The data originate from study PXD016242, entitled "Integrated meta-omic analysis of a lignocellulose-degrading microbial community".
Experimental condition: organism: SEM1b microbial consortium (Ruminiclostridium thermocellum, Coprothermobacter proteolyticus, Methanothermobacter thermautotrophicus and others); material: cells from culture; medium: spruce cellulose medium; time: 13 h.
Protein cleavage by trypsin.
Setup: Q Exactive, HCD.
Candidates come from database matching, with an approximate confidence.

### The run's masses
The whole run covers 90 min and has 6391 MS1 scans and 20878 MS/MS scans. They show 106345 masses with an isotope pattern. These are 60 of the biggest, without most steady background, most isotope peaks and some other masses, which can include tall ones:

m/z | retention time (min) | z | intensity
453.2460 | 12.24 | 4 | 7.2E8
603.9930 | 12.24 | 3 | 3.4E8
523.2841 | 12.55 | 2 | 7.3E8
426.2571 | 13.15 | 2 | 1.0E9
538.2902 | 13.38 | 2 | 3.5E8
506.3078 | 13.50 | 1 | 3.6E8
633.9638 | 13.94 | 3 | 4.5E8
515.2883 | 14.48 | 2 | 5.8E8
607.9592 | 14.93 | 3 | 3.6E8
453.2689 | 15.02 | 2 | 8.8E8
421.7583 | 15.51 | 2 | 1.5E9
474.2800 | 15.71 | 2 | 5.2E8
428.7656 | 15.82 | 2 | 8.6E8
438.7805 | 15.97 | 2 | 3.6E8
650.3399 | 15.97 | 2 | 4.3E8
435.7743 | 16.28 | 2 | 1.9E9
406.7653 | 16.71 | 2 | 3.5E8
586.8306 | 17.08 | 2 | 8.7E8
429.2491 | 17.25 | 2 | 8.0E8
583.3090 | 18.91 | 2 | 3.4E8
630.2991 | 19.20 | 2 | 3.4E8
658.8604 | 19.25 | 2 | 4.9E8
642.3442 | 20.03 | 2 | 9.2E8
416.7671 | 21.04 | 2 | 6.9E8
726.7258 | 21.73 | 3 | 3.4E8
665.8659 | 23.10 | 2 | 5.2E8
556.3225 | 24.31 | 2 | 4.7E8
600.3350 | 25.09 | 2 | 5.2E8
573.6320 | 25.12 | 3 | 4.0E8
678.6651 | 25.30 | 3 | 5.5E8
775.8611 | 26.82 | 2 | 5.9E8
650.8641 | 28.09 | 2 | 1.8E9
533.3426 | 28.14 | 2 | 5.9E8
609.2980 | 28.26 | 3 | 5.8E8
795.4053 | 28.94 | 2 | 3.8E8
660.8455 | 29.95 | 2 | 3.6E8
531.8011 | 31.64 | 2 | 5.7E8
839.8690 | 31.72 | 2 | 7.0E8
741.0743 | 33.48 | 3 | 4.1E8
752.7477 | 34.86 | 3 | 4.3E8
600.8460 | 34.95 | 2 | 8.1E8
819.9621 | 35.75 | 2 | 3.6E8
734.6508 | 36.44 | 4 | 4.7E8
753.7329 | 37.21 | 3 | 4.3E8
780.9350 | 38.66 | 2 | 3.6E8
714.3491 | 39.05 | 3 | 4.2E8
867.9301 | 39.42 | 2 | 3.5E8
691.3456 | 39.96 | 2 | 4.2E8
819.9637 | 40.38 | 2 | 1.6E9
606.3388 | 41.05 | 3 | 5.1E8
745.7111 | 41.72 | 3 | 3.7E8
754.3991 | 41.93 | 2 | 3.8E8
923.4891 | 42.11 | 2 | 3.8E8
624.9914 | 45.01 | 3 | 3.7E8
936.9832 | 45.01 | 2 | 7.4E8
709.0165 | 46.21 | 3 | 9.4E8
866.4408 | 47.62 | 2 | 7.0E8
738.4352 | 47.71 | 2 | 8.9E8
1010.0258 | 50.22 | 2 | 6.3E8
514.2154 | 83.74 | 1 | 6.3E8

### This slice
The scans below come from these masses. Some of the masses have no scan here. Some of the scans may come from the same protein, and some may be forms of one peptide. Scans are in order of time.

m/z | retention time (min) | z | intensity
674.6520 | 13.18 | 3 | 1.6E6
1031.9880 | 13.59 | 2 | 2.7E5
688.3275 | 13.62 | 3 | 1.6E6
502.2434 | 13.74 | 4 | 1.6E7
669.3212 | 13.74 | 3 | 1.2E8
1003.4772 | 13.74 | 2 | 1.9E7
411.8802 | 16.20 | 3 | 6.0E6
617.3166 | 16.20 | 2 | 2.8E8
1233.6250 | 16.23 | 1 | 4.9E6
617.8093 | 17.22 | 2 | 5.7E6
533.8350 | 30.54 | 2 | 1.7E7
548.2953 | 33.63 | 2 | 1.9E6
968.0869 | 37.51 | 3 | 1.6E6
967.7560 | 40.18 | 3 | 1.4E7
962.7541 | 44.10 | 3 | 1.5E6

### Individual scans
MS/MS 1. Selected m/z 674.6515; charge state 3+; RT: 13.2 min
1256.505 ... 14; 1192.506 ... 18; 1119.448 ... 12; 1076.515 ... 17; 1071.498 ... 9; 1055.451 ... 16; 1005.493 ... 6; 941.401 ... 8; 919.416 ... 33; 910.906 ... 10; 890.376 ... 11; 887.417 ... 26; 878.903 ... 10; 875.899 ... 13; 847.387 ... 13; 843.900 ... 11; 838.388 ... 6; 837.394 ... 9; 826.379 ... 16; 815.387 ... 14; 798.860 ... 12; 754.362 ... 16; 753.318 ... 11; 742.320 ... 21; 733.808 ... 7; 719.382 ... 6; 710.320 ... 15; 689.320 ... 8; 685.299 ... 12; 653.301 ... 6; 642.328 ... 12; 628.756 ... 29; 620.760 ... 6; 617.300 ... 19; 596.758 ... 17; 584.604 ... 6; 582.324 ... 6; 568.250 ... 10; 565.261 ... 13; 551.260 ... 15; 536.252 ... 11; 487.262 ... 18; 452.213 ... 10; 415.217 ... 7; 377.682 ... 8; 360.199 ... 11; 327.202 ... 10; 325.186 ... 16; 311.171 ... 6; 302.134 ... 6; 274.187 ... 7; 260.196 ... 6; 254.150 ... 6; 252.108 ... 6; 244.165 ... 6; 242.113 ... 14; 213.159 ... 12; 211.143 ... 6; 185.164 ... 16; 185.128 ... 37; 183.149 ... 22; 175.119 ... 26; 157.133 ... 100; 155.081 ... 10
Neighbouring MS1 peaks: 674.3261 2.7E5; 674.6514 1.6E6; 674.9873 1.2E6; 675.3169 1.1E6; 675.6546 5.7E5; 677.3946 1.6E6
Peak labels:
- a2, 157.13
- b2, 185.13
- y17²⁺, 919.42
- y11²⁺, 628.76
- y1, 175.12
- y17-CH4SO²⁺, 887.42
- PI-CO internal, 183.15
- y13²⁺, 742.32
- y11-CH4SO, 1192.51
- y5-CH4SO, 487.26
- y11-CH4SO²⁺, 596.76
- y8-CH4SO, 826.38
- PIN internal, 325.19
- y10-CH4SO, 1055.45
- y13-CH4SO²⁺, 710.32
- y5, 551.26
- y15-CH4SO²⁺, 815.39
- y11, 1256.51
- SGP internal, 242.11
- y16²⁺, 875.90
- y15²⁺, 847.39
- y10, 1119.45
- y12²⁺, 685.30
- y14²⁺, 798.86
- y7, 753.32
- y8, 890.38
- y16-CH4SO²⁺, 843.90
- GP internal, 155.08
- y17-NH3²⁺, 910.91
- y9-CH4SO, 941.40
- y7-CH4SO, 689.32
- y13-NH3²⁺, 733.81
- b3-H2O, 254.15
- y12-CH4SO²⁺, 653.30
- PI internal, 211.14
- b4-H2O, 311.17
- HN internal, 252.11
- y15-H2O²⁺, 838.39
- a3, 244.17
Top hit: ALSGPINIHNDHSDTM(ox)GAR
Match confidence: confident
Lower-ranked matches: none

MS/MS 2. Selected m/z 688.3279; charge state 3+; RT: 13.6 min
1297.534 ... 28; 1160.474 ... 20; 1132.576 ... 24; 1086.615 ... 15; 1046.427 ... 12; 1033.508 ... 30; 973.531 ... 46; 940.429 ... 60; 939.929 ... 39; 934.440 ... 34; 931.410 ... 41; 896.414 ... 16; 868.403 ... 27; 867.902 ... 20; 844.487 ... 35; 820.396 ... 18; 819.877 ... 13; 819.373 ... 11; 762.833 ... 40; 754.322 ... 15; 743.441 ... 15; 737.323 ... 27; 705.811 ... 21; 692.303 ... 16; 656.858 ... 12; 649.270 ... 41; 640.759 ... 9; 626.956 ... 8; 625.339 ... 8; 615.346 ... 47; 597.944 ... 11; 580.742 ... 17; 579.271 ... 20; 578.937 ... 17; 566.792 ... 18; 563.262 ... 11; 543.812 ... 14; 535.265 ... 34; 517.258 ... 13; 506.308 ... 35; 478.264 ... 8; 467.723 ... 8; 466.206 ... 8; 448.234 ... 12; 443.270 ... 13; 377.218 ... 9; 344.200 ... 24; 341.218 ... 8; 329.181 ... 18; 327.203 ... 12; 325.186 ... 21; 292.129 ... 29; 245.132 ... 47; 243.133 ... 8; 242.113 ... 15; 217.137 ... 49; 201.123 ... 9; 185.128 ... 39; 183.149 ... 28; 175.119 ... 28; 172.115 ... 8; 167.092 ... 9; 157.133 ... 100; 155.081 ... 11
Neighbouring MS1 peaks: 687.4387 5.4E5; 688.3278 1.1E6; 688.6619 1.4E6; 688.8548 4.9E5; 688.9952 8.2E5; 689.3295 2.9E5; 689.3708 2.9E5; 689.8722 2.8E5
Compared with scan 1, this peptide measures about 41.03 Da heavier. Recurring here: scan 1's b2 and y1. Shifted by that mass, divided by the ion's charge: that scan's y8 to 931.41, y10 to 1160.47, y11 to 1297.53, y11²⁺ to 649.27, y12²⁺ to 705.81.
Peak labels:
- a2, 157.13
- y17²⁺ isotope, 940.43
- y8, 931.41
- y11²⁺, 649.27
- y13²⁺, 762.83
- b2, 185.13
- y17²⁺, 939.93
- y5, 535.27
- y1, 175.12
- y11, 1297.53
- y7, 737.32
- y15²⁺ isotope, 868.40
- b11, 1132.58
- PIN internal, 325.19
- y12²⁺, 705.81
- y15²⁺, 867.90
- y10, 1160.47
- b11²⁺, 566.79
- b4, 329.18
- y10²⁺, 580.74
- y16²⁺, 896.41
- SGP internal, 242.11
- y13-NH3²⁺, 754.32
- y14²⁺ isotope, 819.88
- y5-H2O, 517.26
- y9, 1046.43
- y16³⁺, 597.94
- GP internal, 155.08
- y14²⁺, 819.37
- LS internal, 201.12
- y11-NH3²⁺, 640.76
- INI internal, 341.22
- y17³⁺, 626.96
- y8²⁺, 466.21
Top hit: ALSGPINIHNDH(cam)SDTMGAR
Match confidence: probable
Lower-ranked matches: none

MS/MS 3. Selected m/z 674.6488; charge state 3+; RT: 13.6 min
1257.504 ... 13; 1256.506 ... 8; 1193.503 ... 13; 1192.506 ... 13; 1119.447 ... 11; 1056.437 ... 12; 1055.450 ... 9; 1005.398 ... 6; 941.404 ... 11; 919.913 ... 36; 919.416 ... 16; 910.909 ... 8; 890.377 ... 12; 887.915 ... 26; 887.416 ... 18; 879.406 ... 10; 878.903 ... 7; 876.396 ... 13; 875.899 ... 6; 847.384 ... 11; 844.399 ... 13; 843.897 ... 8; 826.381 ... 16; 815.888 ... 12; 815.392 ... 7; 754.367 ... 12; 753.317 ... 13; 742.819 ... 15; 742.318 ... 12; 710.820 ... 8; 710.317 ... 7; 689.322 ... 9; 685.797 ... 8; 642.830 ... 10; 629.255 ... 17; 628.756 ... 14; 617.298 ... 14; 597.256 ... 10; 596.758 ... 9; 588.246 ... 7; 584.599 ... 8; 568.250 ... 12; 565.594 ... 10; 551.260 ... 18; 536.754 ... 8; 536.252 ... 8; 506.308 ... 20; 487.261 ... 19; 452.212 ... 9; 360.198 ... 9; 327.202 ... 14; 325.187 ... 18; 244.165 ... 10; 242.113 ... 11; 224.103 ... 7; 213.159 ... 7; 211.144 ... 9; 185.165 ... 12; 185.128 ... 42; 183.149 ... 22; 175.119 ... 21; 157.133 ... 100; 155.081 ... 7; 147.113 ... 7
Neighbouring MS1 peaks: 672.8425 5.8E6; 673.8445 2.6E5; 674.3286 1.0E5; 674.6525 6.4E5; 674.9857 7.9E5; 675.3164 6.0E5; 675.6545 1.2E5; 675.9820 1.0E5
The same precursor as scan 1 and at about the same time. Shared peaks include that scan's y8, y10, y11, y11²⁺, y13²⁺, y15²⁺, y16²⁺ and y17²⁺.
Peak labels:
- a2, 157.13
- b2, 185.13
- y17-CH4SO²⁺ isotope, 887.92
- y1, 175.12
- y5-CH4SO, 487.26
- y17-CH4SO²⁺, 887.42
- PIN internal, 325.19
- y5, 551.26
- y11²⁺ isotope, 629.26
- y8-CH4SO, 826.38
- y17²⁺, 919.42
- y13²⁺ isotope, 742.82
- y11²⁺, 628.76
- y11-CH4SO isotope, 1193.50
- y11-CH4SO, 1192.51
- y7, 753.32
- y16²⁺ isotope, 876.40
- y16-CH4SO²⁺ isotope, 844.40
- y13²⁺, 742.32
- y8, 890.38
- y15-CH4SO²⁺ isotope, 815.89
- y10, 1119.45
- y15²⁺, 847.38
- SGP internal, 242.11
- y9-CH4SO, 941.40
- y11-CH4SO²⁺ isotope, 597.26
- a3, 244.17
- y11-CH4SO²⁺, 596.76
- y10-CH4SO, 1055.45
- y7-CH4SO, 689.32
- y13-CH4SO²⁺ isotope, 710.82
- y16-CH4SO²⁺, 843.90
- y17-NH3²⁺, 910.91
- y11, 1256.51
- y15-CH4SO²⁺, 815.39
- y13-CH4SO²⁺, 710.32
- SGP-H2O internal, 224.10
- y9, 1005.40
- y16²⁺, 875.90
Top hit: ALSGPINIHNDHSDTM(ox)GAR
Match confidence: probable
Lower-ranked matches: none

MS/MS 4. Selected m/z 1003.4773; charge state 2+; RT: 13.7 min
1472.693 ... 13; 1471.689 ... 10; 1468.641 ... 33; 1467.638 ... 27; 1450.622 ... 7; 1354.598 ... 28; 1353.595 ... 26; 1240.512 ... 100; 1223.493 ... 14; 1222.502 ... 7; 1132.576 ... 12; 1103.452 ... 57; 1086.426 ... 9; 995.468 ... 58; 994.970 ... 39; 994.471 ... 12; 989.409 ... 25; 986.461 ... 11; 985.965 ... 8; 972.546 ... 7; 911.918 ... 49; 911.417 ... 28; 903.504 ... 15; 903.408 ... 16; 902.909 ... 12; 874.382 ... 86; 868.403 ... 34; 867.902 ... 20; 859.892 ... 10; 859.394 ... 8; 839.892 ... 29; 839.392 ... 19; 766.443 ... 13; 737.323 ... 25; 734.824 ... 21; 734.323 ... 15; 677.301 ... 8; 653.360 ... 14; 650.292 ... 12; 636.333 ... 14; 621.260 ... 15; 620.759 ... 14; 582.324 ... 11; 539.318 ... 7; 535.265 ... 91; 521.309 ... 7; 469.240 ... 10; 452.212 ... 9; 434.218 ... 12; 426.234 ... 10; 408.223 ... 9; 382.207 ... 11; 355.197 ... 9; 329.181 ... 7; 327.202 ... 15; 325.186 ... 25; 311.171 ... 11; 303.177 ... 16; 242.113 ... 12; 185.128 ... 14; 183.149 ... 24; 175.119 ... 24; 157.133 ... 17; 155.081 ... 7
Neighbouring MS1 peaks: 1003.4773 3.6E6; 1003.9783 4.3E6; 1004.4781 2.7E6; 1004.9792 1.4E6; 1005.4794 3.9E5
Against scan 2, this peptide measures about 57.02 Da lighter. The peaks in common include scan 2's b2, b4, b11, y1, y5 and y7. Shifted by that mass, divided by the ion's charge: that scan's y8 to 874.38, y9 to 989.41, y10 to 1103.45, y11 to 1240.51, y11²⁺ to 620.76.
Peak labels:
- y11, 1240.51
- y5, 535.27
- y8, 874.38
- prec-NH3²⁺ isotope, 995.47
- y10, 1103.45
- y17²⁺ isotope, 911.92
- prec-NH3²⁺, 994.97
- y16²⁺ isotope, 868.40
- y13 isotope, 1468.64
- y15²⁺ isotope, 839.89
- y12 isotope, 1354.60
- y17²⁺, 911.42
- y13, 1467.64
- y12, 1353.60
- PIN internal, 325.19
- y9, 989.41
- y7, 737.32
- y1, 175.12
- y13²⁺ isotope, 734.82
- y16²⁺, 867.90
- y15²⁺, 839.39
- a2, 157.13
- y3, 303.18
- y17-NH3²⁺ isotope, 903.41
- y11²⁺ isotope, 621.26
- y13²⁺, 734.32
- b9, 903.50
- y11-NH3, 1223.49
- b2, 185.13
- y11²⁺, 620.76
- b7, 653.36
- b7-NH3, 636.33
- b8, 766.44
- b14 isotope, 1472.69
- prec-H2O²⁺, 994.47
- y17-NH3²⁺, 902.91
- b11, 1132.58
- y4, 434.22
- y6, 650.29
- SGP internal, 242.11
- GPIN internal, 382.21
- b4-H2O, 311.17
- y16-NH3²⁺ isotope, 859.89
- b5, 426.23
- b14, 1471.69
- b5-H2O, 408.22
- y10-NH3, 1086.43
- LSGP internal, 355.20
- y16-NH3²⁺, 859.39
- y12²⁺, 677.30
- b4, 329.18
- b6-H2O, 521.31
- y11-H2O, 1222.50
- GP internal, 155.08
- y13-NH3, 1450.62
- b6, 539.32
Top hit: ALSGPINIHNDHSDTMGAR
Match confidence: confident
Lower-ranked matches: none

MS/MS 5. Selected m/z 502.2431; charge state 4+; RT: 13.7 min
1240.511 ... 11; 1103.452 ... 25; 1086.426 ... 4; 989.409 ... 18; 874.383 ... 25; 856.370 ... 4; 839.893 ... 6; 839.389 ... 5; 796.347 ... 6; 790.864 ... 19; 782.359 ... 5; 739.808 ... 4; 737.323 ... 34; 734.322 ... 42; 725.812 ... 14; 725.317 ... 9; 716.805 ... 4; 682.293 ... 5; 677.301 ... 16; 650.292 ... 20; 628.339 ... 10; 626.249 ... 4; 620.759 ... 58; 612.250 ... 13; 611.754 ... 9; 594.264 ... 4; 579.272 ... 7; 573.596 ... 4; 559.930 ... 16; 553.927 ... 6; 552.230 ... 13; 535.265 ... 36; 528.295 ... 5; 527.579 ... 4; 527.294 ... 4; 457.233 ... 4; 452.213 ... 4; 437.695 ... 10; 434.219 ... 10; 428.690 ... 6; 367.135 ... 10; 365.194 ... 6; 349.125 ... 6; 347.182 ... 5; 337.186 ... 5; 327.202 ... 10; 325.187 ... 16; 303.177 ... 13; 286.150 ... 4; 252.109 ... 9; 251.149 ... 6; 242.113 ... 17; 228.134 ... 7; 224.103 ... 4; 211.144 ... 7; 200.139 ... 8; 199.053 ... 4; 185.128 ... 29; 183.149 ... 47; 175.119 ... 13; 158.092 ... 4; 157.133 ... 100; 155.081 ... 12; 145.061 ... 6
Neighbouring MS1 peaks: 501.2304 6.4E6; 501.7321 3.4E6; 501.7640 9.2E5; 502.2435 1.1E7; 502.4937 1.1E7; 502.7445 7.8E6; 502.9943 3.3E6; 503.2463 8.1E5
Same neutral mass as scan 4, in a different charge state and at about the same time. Shared peaks include that scan's y8, y9, y10, y11, y11²⁺, y12²⁺, y13²⁺ and y15²⁺.
Peak labels:
- a2, 157.13
- y11²⁺, 620.76
- PI-CO internal, 183.15
- y13²⁺, 734.32
- y5, 535.27
- y7, 737.32
- b2, 185.13
- y10, 1103.45
- y8, 874.38
- y6, 650.29
- y14²⁺, 790.86
- y9, 989.41
- SGP internal, 242.11
- PIN internal, 325.19
- y15³⁺, 559.93
- y12²⁺, 677.30
- y13-NH3²⁺, 725.81
- y1, 175.12
- y11-NH3²⁺, 612.25
- y10²⁺, 552.23
- y3, 303.18
- GP internal, 155.08
- y11, 1240.51
- y4, 434.22
- HND internal, 367.14
- y8²⁺, 437.70
- y11-H2O²⁺, 611.75
- y13-H2O²⁺, 725.32
- HN internal, 252.11
- IN-CO internal, 200.14
- PI internal, 211.14
- IN internal, 228.13
- IH internal, 251.15
- NIH internal, 365.19
- SG internal, 145.06
- y8-H2O²⁺, 428.69
- y15²⁺ isotope, 839.89
- y15²⁺, 839.39
- y14³⁺, 527.58
- y8-H2O, 856.37
- y10-NH3, 1086.43
- y1-NH3, 158.09
- SGP-H2O internal, 224.10
- y3-NH3, 286.15
Top hit: ALSGPINIHNDHSDTMGAR
Match confidence: confident
Lower-ranked matches: none

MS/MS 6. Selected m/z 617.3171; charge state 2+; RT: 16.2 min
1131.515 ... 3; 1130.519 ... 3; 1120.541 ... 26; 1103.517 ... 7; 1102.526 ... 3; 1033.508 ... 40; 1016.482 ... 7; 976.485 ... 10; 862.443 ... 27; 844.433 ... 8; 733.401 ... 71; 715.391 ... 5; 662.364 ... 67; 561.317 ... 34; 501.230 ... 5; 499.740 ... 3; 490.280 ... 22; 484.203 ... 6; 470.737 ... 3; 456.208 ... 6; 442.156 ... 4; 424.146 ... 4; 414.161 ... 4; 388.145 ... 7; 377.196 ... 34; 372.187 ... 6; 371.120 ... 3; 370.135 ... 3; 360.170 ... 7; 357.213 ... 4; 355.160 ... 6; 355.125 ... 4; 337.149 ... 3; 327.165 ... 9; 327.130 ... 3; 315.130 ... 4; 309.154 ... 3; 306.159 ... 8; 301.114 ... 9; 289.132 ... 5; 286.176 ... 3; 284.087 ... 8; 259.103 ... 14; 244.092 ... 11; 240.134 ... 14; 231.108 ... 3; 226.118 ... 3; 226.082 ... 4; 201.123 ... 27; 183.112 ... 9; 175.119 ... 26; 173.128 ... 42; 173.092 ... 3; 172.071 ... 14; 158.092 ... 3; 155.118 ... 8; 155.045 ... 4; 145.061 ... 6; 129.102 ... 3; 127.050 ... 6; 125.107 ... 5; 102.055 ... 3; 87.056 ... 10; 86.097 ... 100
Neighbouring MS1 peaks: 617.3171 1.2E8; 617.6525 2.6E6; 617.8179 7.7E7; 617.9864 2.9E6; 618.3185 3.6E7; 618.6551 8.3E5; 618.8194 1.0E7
Peak labels:
- immonium L/I, 86.10
- y7, 733.40
- y6, 662.36
- a2, 173.13
- y10, 1033.51
- y3, 377.20
- y5, 561.32
- b2, 201.12
- y8, 862.44
- y1, 175.12
- y11, 1120.54
- y4, 490.28
- SGN internal, 259.10
- b3-H2O, 240.13
- GN internal, 172.07
- NE internal, 244.09
- y9, 976.49
- immonium N, 87.06
- b2-H2O, 183.11
- GNE internal, 301.11
- y2, 306.16
- y8-H2O, 844.43
- SGNE internal, 388.15
- y3-NH3, 360.17
- y11-NH3, 1103.52
- y10-NH3, 1016.48
- b4-NH3, 355.16
- SG-H2O internal, 127.05
- SG internal, 145.06
- b4, 372.19
- b5-NH3, 484.20
- y2-NH3, 289.13
- b5, 501.23
- y7-H2O, 715.39
- NE-H2O internal, 226.08
- NEA internal, 315.13
- ATAI internal, 357.21
- immonium E, 102.06
- y1-NH3, 158.09
- y11-H2O, 1102.53
- TAI internal, 286.18
- AT internal, 173.09
Top hit: LSGNEATAIAMR
Match confidence: confident
Lower-ranked matches: none

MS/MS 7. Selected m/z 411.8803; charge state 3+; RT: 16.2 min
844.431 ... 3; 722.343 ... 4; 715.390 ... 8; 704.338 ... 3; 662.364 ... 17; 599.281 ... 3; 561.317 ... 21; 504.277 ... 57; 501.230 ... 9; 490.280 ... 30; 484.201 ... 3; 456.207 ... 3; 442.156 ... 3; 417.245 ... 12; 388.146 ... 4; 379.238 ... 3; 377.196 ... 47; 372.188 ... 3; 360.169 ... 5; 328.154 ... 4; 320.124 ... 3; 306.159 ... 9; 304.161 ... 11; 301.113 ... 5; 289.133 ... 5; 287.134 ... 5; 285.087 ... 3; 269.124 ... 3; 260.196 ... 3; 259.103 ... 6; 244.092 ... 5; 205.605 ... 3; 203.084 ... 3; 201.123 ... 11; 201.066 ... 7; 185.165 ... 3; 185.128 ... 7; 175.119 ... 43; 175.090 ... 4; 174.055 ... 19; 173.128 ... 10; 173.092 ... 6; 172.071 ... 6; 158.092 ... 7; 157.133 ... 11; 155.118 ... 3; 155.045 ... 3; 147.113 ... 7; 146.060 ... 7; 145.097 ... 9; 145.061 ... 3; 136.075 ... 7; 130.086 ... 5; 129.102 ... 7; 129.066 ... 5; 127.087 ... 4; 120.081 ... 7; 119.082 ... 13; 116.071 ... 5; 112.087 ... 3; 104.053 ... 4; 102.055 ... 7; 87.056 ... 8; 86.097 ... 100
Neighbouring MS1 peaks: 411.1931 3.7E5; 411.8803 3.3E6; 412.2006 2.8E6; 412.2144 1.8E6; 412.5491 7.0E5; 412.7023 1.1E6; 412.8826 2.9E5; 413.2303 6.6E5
Same neutral mass as scan 6, at another charge and at about the same time. Shared peaks include that scan's b4, b5, y1, y2, y3, y4, y5 and y6.
Peak labels:
- immonium L/I, 86.10
- y3, 377.20
- y1, 175.12
- y4, 490.28
- y5, 561.32
- y6, 662.36
- b2, 201.12
- AI-CO internal, 157.13
- a2, 173.13
- y2, 306.16
- AT-CO internal, 145.10
- b5, 501.23
- immonium N, 87.06
- y7-H2O, 715.39
- immonium E, 102.06
- y1-NH3, 158.09
- AI internal, 185.13
- AT internal, 173.09
- GN internal, 172.07
- SGN internal, 259.10
- y3-NH3, 360.17
- y2-NH3, 289.13
- NE internal, 244.09
- GNE internal, 301.11
- AM-CO internal, 175.09
- immonium M, 104.05
- SGNE internal, 388.15
- immonium R-NH3, 112.09
- b4, 372.19
- b5-NH3, 484.20
- y8-H2O, 844.43
- AM internal, 203.08
- SG internal, 145.06
Top hit: LSGNEATAIAMR
Match confidence: confident
Lower-ranked matches: none

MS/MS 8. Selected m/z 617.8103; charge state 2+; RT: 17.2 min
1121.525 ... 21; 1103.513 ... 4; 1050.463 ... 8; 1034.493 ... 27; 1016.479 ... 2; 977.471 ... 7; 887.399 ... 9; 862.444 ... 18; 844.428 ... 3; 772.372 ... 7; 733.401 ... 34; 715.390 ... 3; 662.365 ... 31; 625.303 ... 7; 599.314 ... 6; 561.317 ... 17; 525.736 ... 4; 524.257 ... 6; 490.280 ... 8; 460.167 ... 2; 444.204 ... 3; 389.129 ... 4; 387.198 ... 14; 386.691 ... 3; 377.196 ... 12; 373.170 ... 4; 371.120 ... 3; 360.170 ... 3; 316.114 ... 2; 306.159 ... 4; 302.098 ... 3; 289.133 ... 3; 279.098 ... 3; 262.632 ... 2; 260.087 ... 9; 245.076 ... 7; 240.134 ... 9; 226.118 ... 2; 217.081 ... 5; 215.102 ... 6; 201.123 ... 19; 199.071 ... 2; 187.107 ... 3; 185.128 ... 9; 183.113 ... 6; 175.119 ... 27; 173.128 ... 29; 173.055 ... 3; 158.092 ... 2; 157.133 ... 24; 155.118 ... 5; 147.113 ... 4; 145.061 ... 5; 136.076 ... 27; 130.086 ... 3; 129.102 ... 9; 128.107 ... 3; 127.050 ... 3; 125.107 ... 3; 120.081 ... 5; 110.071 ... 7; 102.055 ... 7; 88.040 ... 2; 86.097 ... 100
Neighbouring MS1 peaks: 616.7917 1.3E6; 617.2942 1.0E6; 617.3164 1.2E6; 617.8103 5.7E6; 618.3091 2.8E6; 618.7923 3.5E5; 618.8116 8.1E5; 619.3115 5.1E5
Against scan 6, this peptide measures about 0.99 Da heavier. Recurring here: that scan's y1, y2, y3, y4, y5, y6, y7 and y8. Shifted by that mass: scan 6's b4 to 373.17, y9 to 977.47, y10 to 1034.49, y11 to 1121.53.
Peak labels:
- immonium L/I, 86.10
- y7, 733.40
- y6, 662.37
- a2, 173.13
- y1, 175.12
- y10, 1034.49
- AI-CO internal, 157.13
- y11, 1121.53
- b2, 201.12
- y8, 862.44
- y5, 561.32
- y3, 377.20
- SGN(deam) internal, 260.09
- AI internal, 185.13
- b3-H2O, 240.13
- y4, 490.28
- immonium E, 102.06
- y9, 977.47
- N(deam)E internal, 245.08
- b2-H2O, 183.11
- N(deam)E-CO internal, 217.08
- SG internal, 145.06
- b4, 373.17
- y2, 306.16
- y11-H2O, 1103.51
- SGN(deam)E internal, 389.13
- GN(deam) internal, 173.06
- y3-NH3, 360.17
- y7-H2O, 715.39
- y8-H2O, 844.43
- y2-NH3, 289.13
- SG-H2O internal, 127.05
- GN(deam)E internal, 302.10
- N(deam)EA internal, 316.11
- y10-H2O, 1016.48
- y1-NH3, 158.09
Top hit: LSGN(deam)EATAIAMR
Match confidence: confident
Lower-ranked matches: none

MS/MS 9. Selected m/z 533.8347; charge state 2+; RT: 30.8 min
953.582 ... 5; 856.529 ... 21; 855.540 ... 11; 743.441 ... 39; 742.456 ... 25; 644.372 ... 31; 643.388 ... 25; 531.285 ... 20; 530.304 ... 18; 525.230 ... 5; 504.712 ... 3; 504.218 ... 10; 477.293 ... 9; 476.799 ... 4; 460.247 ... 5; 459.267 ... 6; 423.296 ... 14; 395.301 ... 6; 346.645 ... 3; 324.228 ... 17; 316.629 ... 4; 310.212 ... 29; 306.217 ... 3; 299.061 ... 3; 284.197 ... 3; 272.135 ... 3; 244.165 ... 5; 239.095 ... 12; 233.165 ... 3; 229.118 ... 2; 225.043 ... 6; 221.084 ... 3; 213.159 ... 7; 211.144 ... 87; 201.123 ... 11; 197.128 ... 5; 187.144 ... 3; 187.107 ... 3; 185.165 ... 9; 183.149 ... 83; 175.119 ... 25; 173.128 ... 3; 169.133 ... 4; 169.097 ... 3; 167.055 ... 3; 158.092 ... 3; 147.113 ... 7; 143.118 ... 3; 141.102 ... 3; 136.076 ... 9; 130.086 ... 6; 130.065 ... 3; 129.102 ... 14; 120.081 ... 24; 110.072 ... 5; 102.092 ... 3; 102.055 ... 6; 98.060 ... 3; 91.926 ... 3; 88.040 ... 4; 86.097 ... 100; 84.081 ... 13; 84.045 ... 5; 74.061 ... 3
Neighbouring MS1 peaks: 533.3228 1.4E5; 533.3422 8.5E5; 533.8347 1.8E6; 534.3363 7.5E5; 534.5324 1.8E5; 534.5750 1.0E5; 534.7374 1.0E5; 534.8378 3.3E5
Peak labels:
- immonium L/I, 86.10
- b2, 211.14
- a2, 183.15
- y7, 743.44
- y6, 644.37
- PIV internal, 310.21
- y1, 175.12
- y8, 856.53
- y5, 531.29
- b3, 324.23
- b4, 423.30
- IV-CO internal, 185.17
- y9²⁺, 477.29
- IV internal, 213.16
- a4, 395.30
- y4, 460.25
- y9, 953.58
- y2-H2O, 272.14
- b3-H2O, 306.22
- VLA internal, 284.20
- y1-NH3, 158.09
Top hit: LPIVLAAVN(deam)R
Match confidence: likely
Lower-ranked matches: none

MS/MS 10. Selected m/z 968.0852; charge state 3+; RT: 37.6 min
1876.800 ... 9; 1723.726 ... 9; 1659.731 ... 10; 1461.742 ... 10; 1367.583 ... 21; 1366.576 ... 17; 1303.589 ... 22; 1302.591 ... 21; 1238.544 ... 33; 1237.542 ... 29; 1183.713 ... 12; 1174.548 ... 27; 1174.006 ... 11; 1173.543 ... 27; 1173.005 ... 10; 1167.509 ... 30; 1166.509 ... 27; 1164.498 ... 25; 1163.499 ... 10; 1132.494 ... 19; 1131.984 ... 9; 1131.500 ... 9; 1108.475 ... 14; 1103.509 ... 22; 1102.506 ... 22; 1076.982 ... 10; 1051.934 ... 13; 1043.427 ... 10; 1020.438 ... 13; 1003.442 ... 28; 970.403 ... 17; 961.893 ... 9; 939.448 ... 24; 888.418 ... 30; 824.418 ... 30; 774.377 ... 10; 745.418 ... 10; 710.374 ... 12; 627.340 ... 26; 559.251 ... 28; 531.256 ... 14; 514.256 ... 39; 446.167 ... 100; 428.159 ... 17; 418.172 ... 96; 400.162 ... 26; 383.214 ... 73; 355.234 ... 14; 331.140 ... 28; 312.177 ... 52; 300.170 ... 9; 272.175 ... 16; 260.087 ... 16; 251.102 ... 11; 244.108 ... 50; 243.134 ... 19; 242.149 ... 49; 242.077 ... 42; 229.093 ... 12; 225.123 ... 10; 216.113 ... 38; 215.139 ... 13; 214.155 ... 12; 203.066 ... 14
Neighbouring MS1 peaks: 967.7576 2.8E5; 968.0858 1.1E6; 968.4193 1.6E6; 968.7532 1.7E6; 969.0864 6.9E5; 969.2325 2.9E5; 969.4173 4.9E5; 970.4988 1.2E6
Peak labels:
- b4, 446.17
- a4, 418.17
- y3, 383.21
- y2, 312.18
- GW internal, 244.11
- IQ internal, 242.15
- b3-H2O, 242.08
- y4, 514.26
- GW-CO internal, 216.11
- y10 isotope, 1238.54
- y9 isotope, 1167.51
- y7-CH4SO, 824.42
- y7, 888.42
- y10, 1237.54
- b5, 559.25
- y8, 1003.44
- SGW internal, 331.14
- y10-CH4SO isotope, 1174.55
- y9, 1166.51
- y10-CH4SO, 1173.54
- y5, 627.34
- y8-CH4SO, 939.45
- y9-CH4SO isotope, 1103.51
- y9-CH4SO, 1102.51
- y11-CH4SO isotope, 1303.59
- y11-CH4SO, 1302.59
- y11 isotope, 1367.58
- y11, 1366.58
- y16²⁺, 970.40
- b4-H2O, 428.16
- WI-CO internal, 272.18
- b3, 260.09
- IQL internal, 355.23
- b2, 203.07
- y18²⁺, 1108.48
- a5, 531.26
- y17²⁺, 1051.93
- NN internal, 229.09
- y6-CH4SO, 710.37
- IQ-CO internal, 214.16
- YS internal, 251.10
- y17-NH3²⁺, 1043.43
- y6, 774.38
- y19-H2O²⁺, 1163.50
- y16-NH3²⁺, 961.89
- WI internal, 300.17
- y14, 1723.73
Top hit: DSGWIQLYSENNQ(deam)EAYDNM(ox)LMAHR
Match confidence: unlikely
Lower-ranked matches: DSGWIQLYSEN(deam)NQEAYDNM(ox)LMAHR (unlikely); DSGWIQLYSENN(deam)QEAYDNM(ox)LMAHR (unlikely)
Too few site-determining ions to place the modification firmly.

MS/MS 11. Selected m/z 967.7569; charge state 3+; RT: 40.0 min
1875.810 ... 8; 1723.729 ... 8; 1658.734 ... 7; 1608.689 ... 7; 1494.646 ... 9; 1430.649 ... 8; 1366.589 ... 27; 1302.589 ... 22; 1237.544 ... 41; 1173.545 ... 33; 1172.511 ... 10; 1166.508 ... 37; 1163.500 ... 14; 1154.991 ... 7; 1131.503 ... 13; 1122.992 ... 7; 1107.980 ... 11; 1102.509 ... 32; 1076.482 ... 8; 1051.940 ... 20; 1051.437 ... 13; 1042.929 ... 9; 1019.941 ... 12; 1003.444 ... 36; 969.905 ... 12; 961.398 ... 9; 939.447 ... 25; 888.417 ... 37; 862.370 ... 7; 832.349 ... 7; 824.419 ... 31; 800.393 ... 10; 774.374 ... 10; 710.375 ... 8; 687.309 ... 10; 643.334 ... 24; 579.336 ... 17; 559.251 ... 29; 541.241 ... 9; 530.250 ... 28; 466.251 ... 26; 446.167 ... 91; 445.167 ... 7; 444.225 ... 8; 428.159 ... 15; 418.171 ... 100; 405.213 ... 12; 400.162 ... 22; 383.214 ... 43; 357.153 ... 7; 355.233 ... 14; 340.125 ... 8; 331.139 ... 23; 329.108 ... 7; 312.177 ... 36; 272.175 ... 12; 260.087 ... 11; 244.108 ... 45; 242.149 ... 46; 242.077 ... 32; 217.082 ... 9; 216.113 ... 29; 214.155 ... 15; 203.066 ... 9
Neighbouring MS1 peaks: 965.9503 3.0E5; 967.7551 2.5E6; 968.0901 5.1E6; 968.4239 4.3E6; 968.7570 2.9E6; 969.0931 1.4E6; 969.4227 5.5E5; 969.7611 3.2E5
Peak labels:
- a4, 418.17
- b4, 446.17
- IQ internal, 242.15
- GW internal, 244.11
- y3, 383.21
- y10, 1237.54
- y9, 1166.51
- y7, 888.42
- y2, 312.18
- y8, 1003.44
- y10-CH4SO, 1173.55
- b3-H2O, 242.08
- y9-CH4SO, 1102.51
- y7-CH4SO, 824.42
- b5, 559.25
- GW-CO internal, 216.11
- y4, 530.25
- y11, 1366.59
- y4-CH4SO, 466.25
- y8-CH4SO, 939.45
- y5, 643.33
- SGW internal, 331.14
- y11-CH4SO, 1302.59
- y17²⁺ isotope, 1051.94
- y5-CH4SO, 579.34
- b4-H2O, 428.16
- IQ-CO internal, 214.16
- y19-NH3²⁺, 1163.50
- IQL internal, 355.23
- y17²⁺, 1051.44
- y16²⁺, 969.91
- QLY internal, 405.21
- b3, 260.09
- y18²⁺, 1107.98
- b6, 687.31
- b7, 800.39
- y6, 774.37
- y12, 1494.65
- y17-NH3²⁺, 1042.93
- y16-NH3²⁺, 961.40
- b2, 203.07
- b5-H2O, 541.24
- SE internal, 217.08
- y12-CH4SO, 1430.65
- y6-CH4SO, 710.38
- SGWI internal, 444.23
- NNQ internal, 357.15
- SENN internal, 445.17
- y13, 1608.69
- y14-CH4SO, 1658.73
Top hit: DSGWIQLYSENNQEAYDNMLM(ox)AHR
Match confidence: confident
Lower-ranked matches: none

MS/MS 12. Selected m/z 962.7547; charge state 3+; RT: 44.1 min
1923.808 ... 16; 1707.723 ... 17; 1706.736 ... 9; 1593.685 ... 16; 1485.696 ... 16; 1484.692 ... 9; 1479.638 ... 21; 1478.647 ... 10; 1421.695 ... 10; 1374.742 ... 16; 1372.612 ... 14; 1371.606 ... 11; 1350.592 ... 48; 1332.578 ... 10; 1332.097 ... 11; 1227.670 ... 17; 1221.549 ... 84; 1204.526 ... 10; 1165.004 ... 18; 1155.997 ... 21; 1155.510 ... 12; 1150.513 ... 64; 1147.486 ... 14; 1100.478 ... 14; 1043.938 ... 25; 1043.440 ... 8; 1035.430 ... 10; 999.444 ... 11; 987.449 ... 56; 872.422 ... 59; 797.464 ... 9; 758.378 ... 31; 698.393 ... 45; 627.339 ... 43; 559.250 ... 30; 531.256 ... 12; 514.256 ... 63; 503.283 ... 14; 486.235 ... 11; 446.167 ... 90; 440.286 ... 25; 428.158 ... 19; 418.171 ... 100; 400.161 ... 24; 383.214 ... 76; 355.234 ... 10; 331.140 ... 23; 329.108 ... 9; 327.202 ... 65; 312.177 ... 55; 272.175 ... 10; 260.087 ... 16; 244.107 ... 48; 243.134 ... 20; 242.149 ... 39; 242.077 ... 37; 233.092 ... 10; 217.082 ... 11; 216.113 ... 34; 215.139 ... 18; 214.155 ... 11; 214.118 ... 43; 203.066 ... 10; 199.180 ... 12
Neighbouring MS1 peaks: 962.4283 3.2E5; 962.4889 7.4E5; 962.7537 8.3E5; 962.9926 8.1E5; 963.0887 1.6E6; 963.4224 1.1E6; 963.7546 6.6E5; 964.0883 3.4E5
Against scan 11, this peptide measures about 15.01 Da lighter. The peaks in common include scan 11's b2, b3, b4, b5, y2 and y3. Moved by the same mass, divided by the ion's charge: that scan's y12 to 1479.64, y13 to 1593.69, y17²⁺ to 1043.94, y18²⁺ to 1100.48.
Peak labels:
- a4, 418.17
- b4, 446.17
- y10, 1221.55
- y3, 383.21
- y9, 1150.51
- y4, 514.26
- y7, 872.42
- y8, 987.45
- y2, 312.18
- GW internal, 244.11
- y11, 1350.59
- y5, 627.34
- IQ internal, 242.15
- b3-H2O, 242.08
- GW-CO internal, 216.11
- y6, 758.38
- b5, 559.25
- y17²⁺, 1043.94
- SGW internal, 331.14
- y12, 1479.64
- y19-NH3²⁺, 1156.00
- b4-H2O, 428.16
- y14, 1707.72
- y13, 1593.69
- y16, 1923.81
- b3, 260.09
- y18²⁺, 1100.48
- a5, 531.26
- IQ-CO internal, 214.16
- SE internal, 217.08
- y11-H2O, 1332.58
- IQL internal, 355.23
- y10-NH3, 1204.53
- b2, 203.07
Top hit: DSGWIQLYSENNQ(deam)EAYDNMLMAHR
Match confidence: likely
Lower-ranked matches: DSGWIQLYSENN(deam)QEAYDNMLMAHR (unlikely); DSGWIQLYSEN(deam)NQEAYDNMLMAHR (unlikely)
Too few site-determining ions to place the modification firmly.

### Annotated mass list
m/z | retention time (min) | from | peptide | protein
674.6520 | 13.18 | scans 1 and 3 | ALSGPINIHNDHSDTM(ox)GAR | Pyruvate flavodoxin/ferredoxin oxidoreductase domain protein (A3DI15)
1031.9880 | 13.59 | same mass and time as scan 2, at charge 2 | ALSGPINIHNDH(cam)SDTMGAR | Pyruvate flavodoxin/ferredoxin oxidoreductase domain protein (A3DI15)
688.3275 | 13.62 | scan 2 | ALSGPINIHNDH(cam)SDTMGAR | Pyruvate flavodoxin/ferredoxin oxidoreductase domain protein (A3DI15)
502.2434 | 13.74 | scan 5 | ALSGPINIHNDHSDTMGAR | Pyruvate flavodoxin/ferredoxin oxidoreductase domain protein (A3DI15)
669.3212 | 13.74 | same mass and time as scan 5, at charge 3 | ALSGPINIHNDHSDTMGAR | Pyruvate flavodoxin/ferredoxin oxidoreductase domain protein (A3DI15)
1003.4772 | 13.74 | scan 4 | ALSGPINIHNDHSDTMGAR | Pyruvate flavodoxin/ferredoxin oxidoreductase domain protein (A3DI15)
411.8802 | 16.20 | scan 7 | LSGNEATAIAMR | Pyruvate flavodoxin/ferredoxin oxidoreductase domain protein (A3DI15)
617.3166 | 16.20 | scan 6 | LSGNEATAIAMR | Pyruvate flavodoxin/ferredoxin oxidoreductase domain protein (A3DI15)
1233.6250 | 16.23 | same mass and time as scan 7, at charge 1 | LSGNEATAIAMR | Pyruvate flavodoxin/ferredoxin oxidoreductase domain protein (A3DI15)
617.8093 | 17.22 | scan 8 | LSGN(deam)EATAIAMR | Pyruvate flavodoxin/ferredoxin oxidoreductase domain protein (A3DI15)
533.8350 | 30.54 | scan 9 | LPIVLAAVN(deam)R (uncertain) | Pyruvate flavodoxin/ferredoxin oxidoreductase domain protein (A3DI15), if the peptide is right
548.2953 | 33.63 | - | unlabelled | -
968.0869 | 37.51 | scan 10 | DSGWIQLYSENNQ(deam)EAYDNM(ox)LMAHR (site uncertain) | Pyruvate flavodoxin/ferredoxin oxidoreductase domain protein (A3DI15)
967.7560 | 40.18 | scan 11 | DSGWIQLYSENNQEAYDNMLM(ox)AHR | Pyruvate flavodoxin/ferredoxin oxidoreductase domain protein (A3DI15)
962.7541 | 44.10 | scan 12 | DSGWIQLYSENNQ(deam)EAYDNMLMAHR (site uncertain) | Pyruvate flavodoxin/ferredoxin oxidoreductase domain protein (A3DI15)

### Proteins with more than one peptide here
- Scans 1, 2, 3, 4, 5, 6, 7, 8, 10, 11 and 12: 3 peptides of Pyruvate flavodoxin/ferredoxin oxidoreductase domain protein (Cthe_2392, A3DI15, Acetivibrio thermocellus). These scans cover residues 7-18 and 110-152 of its 394 residues. Scan 9 may belong here too.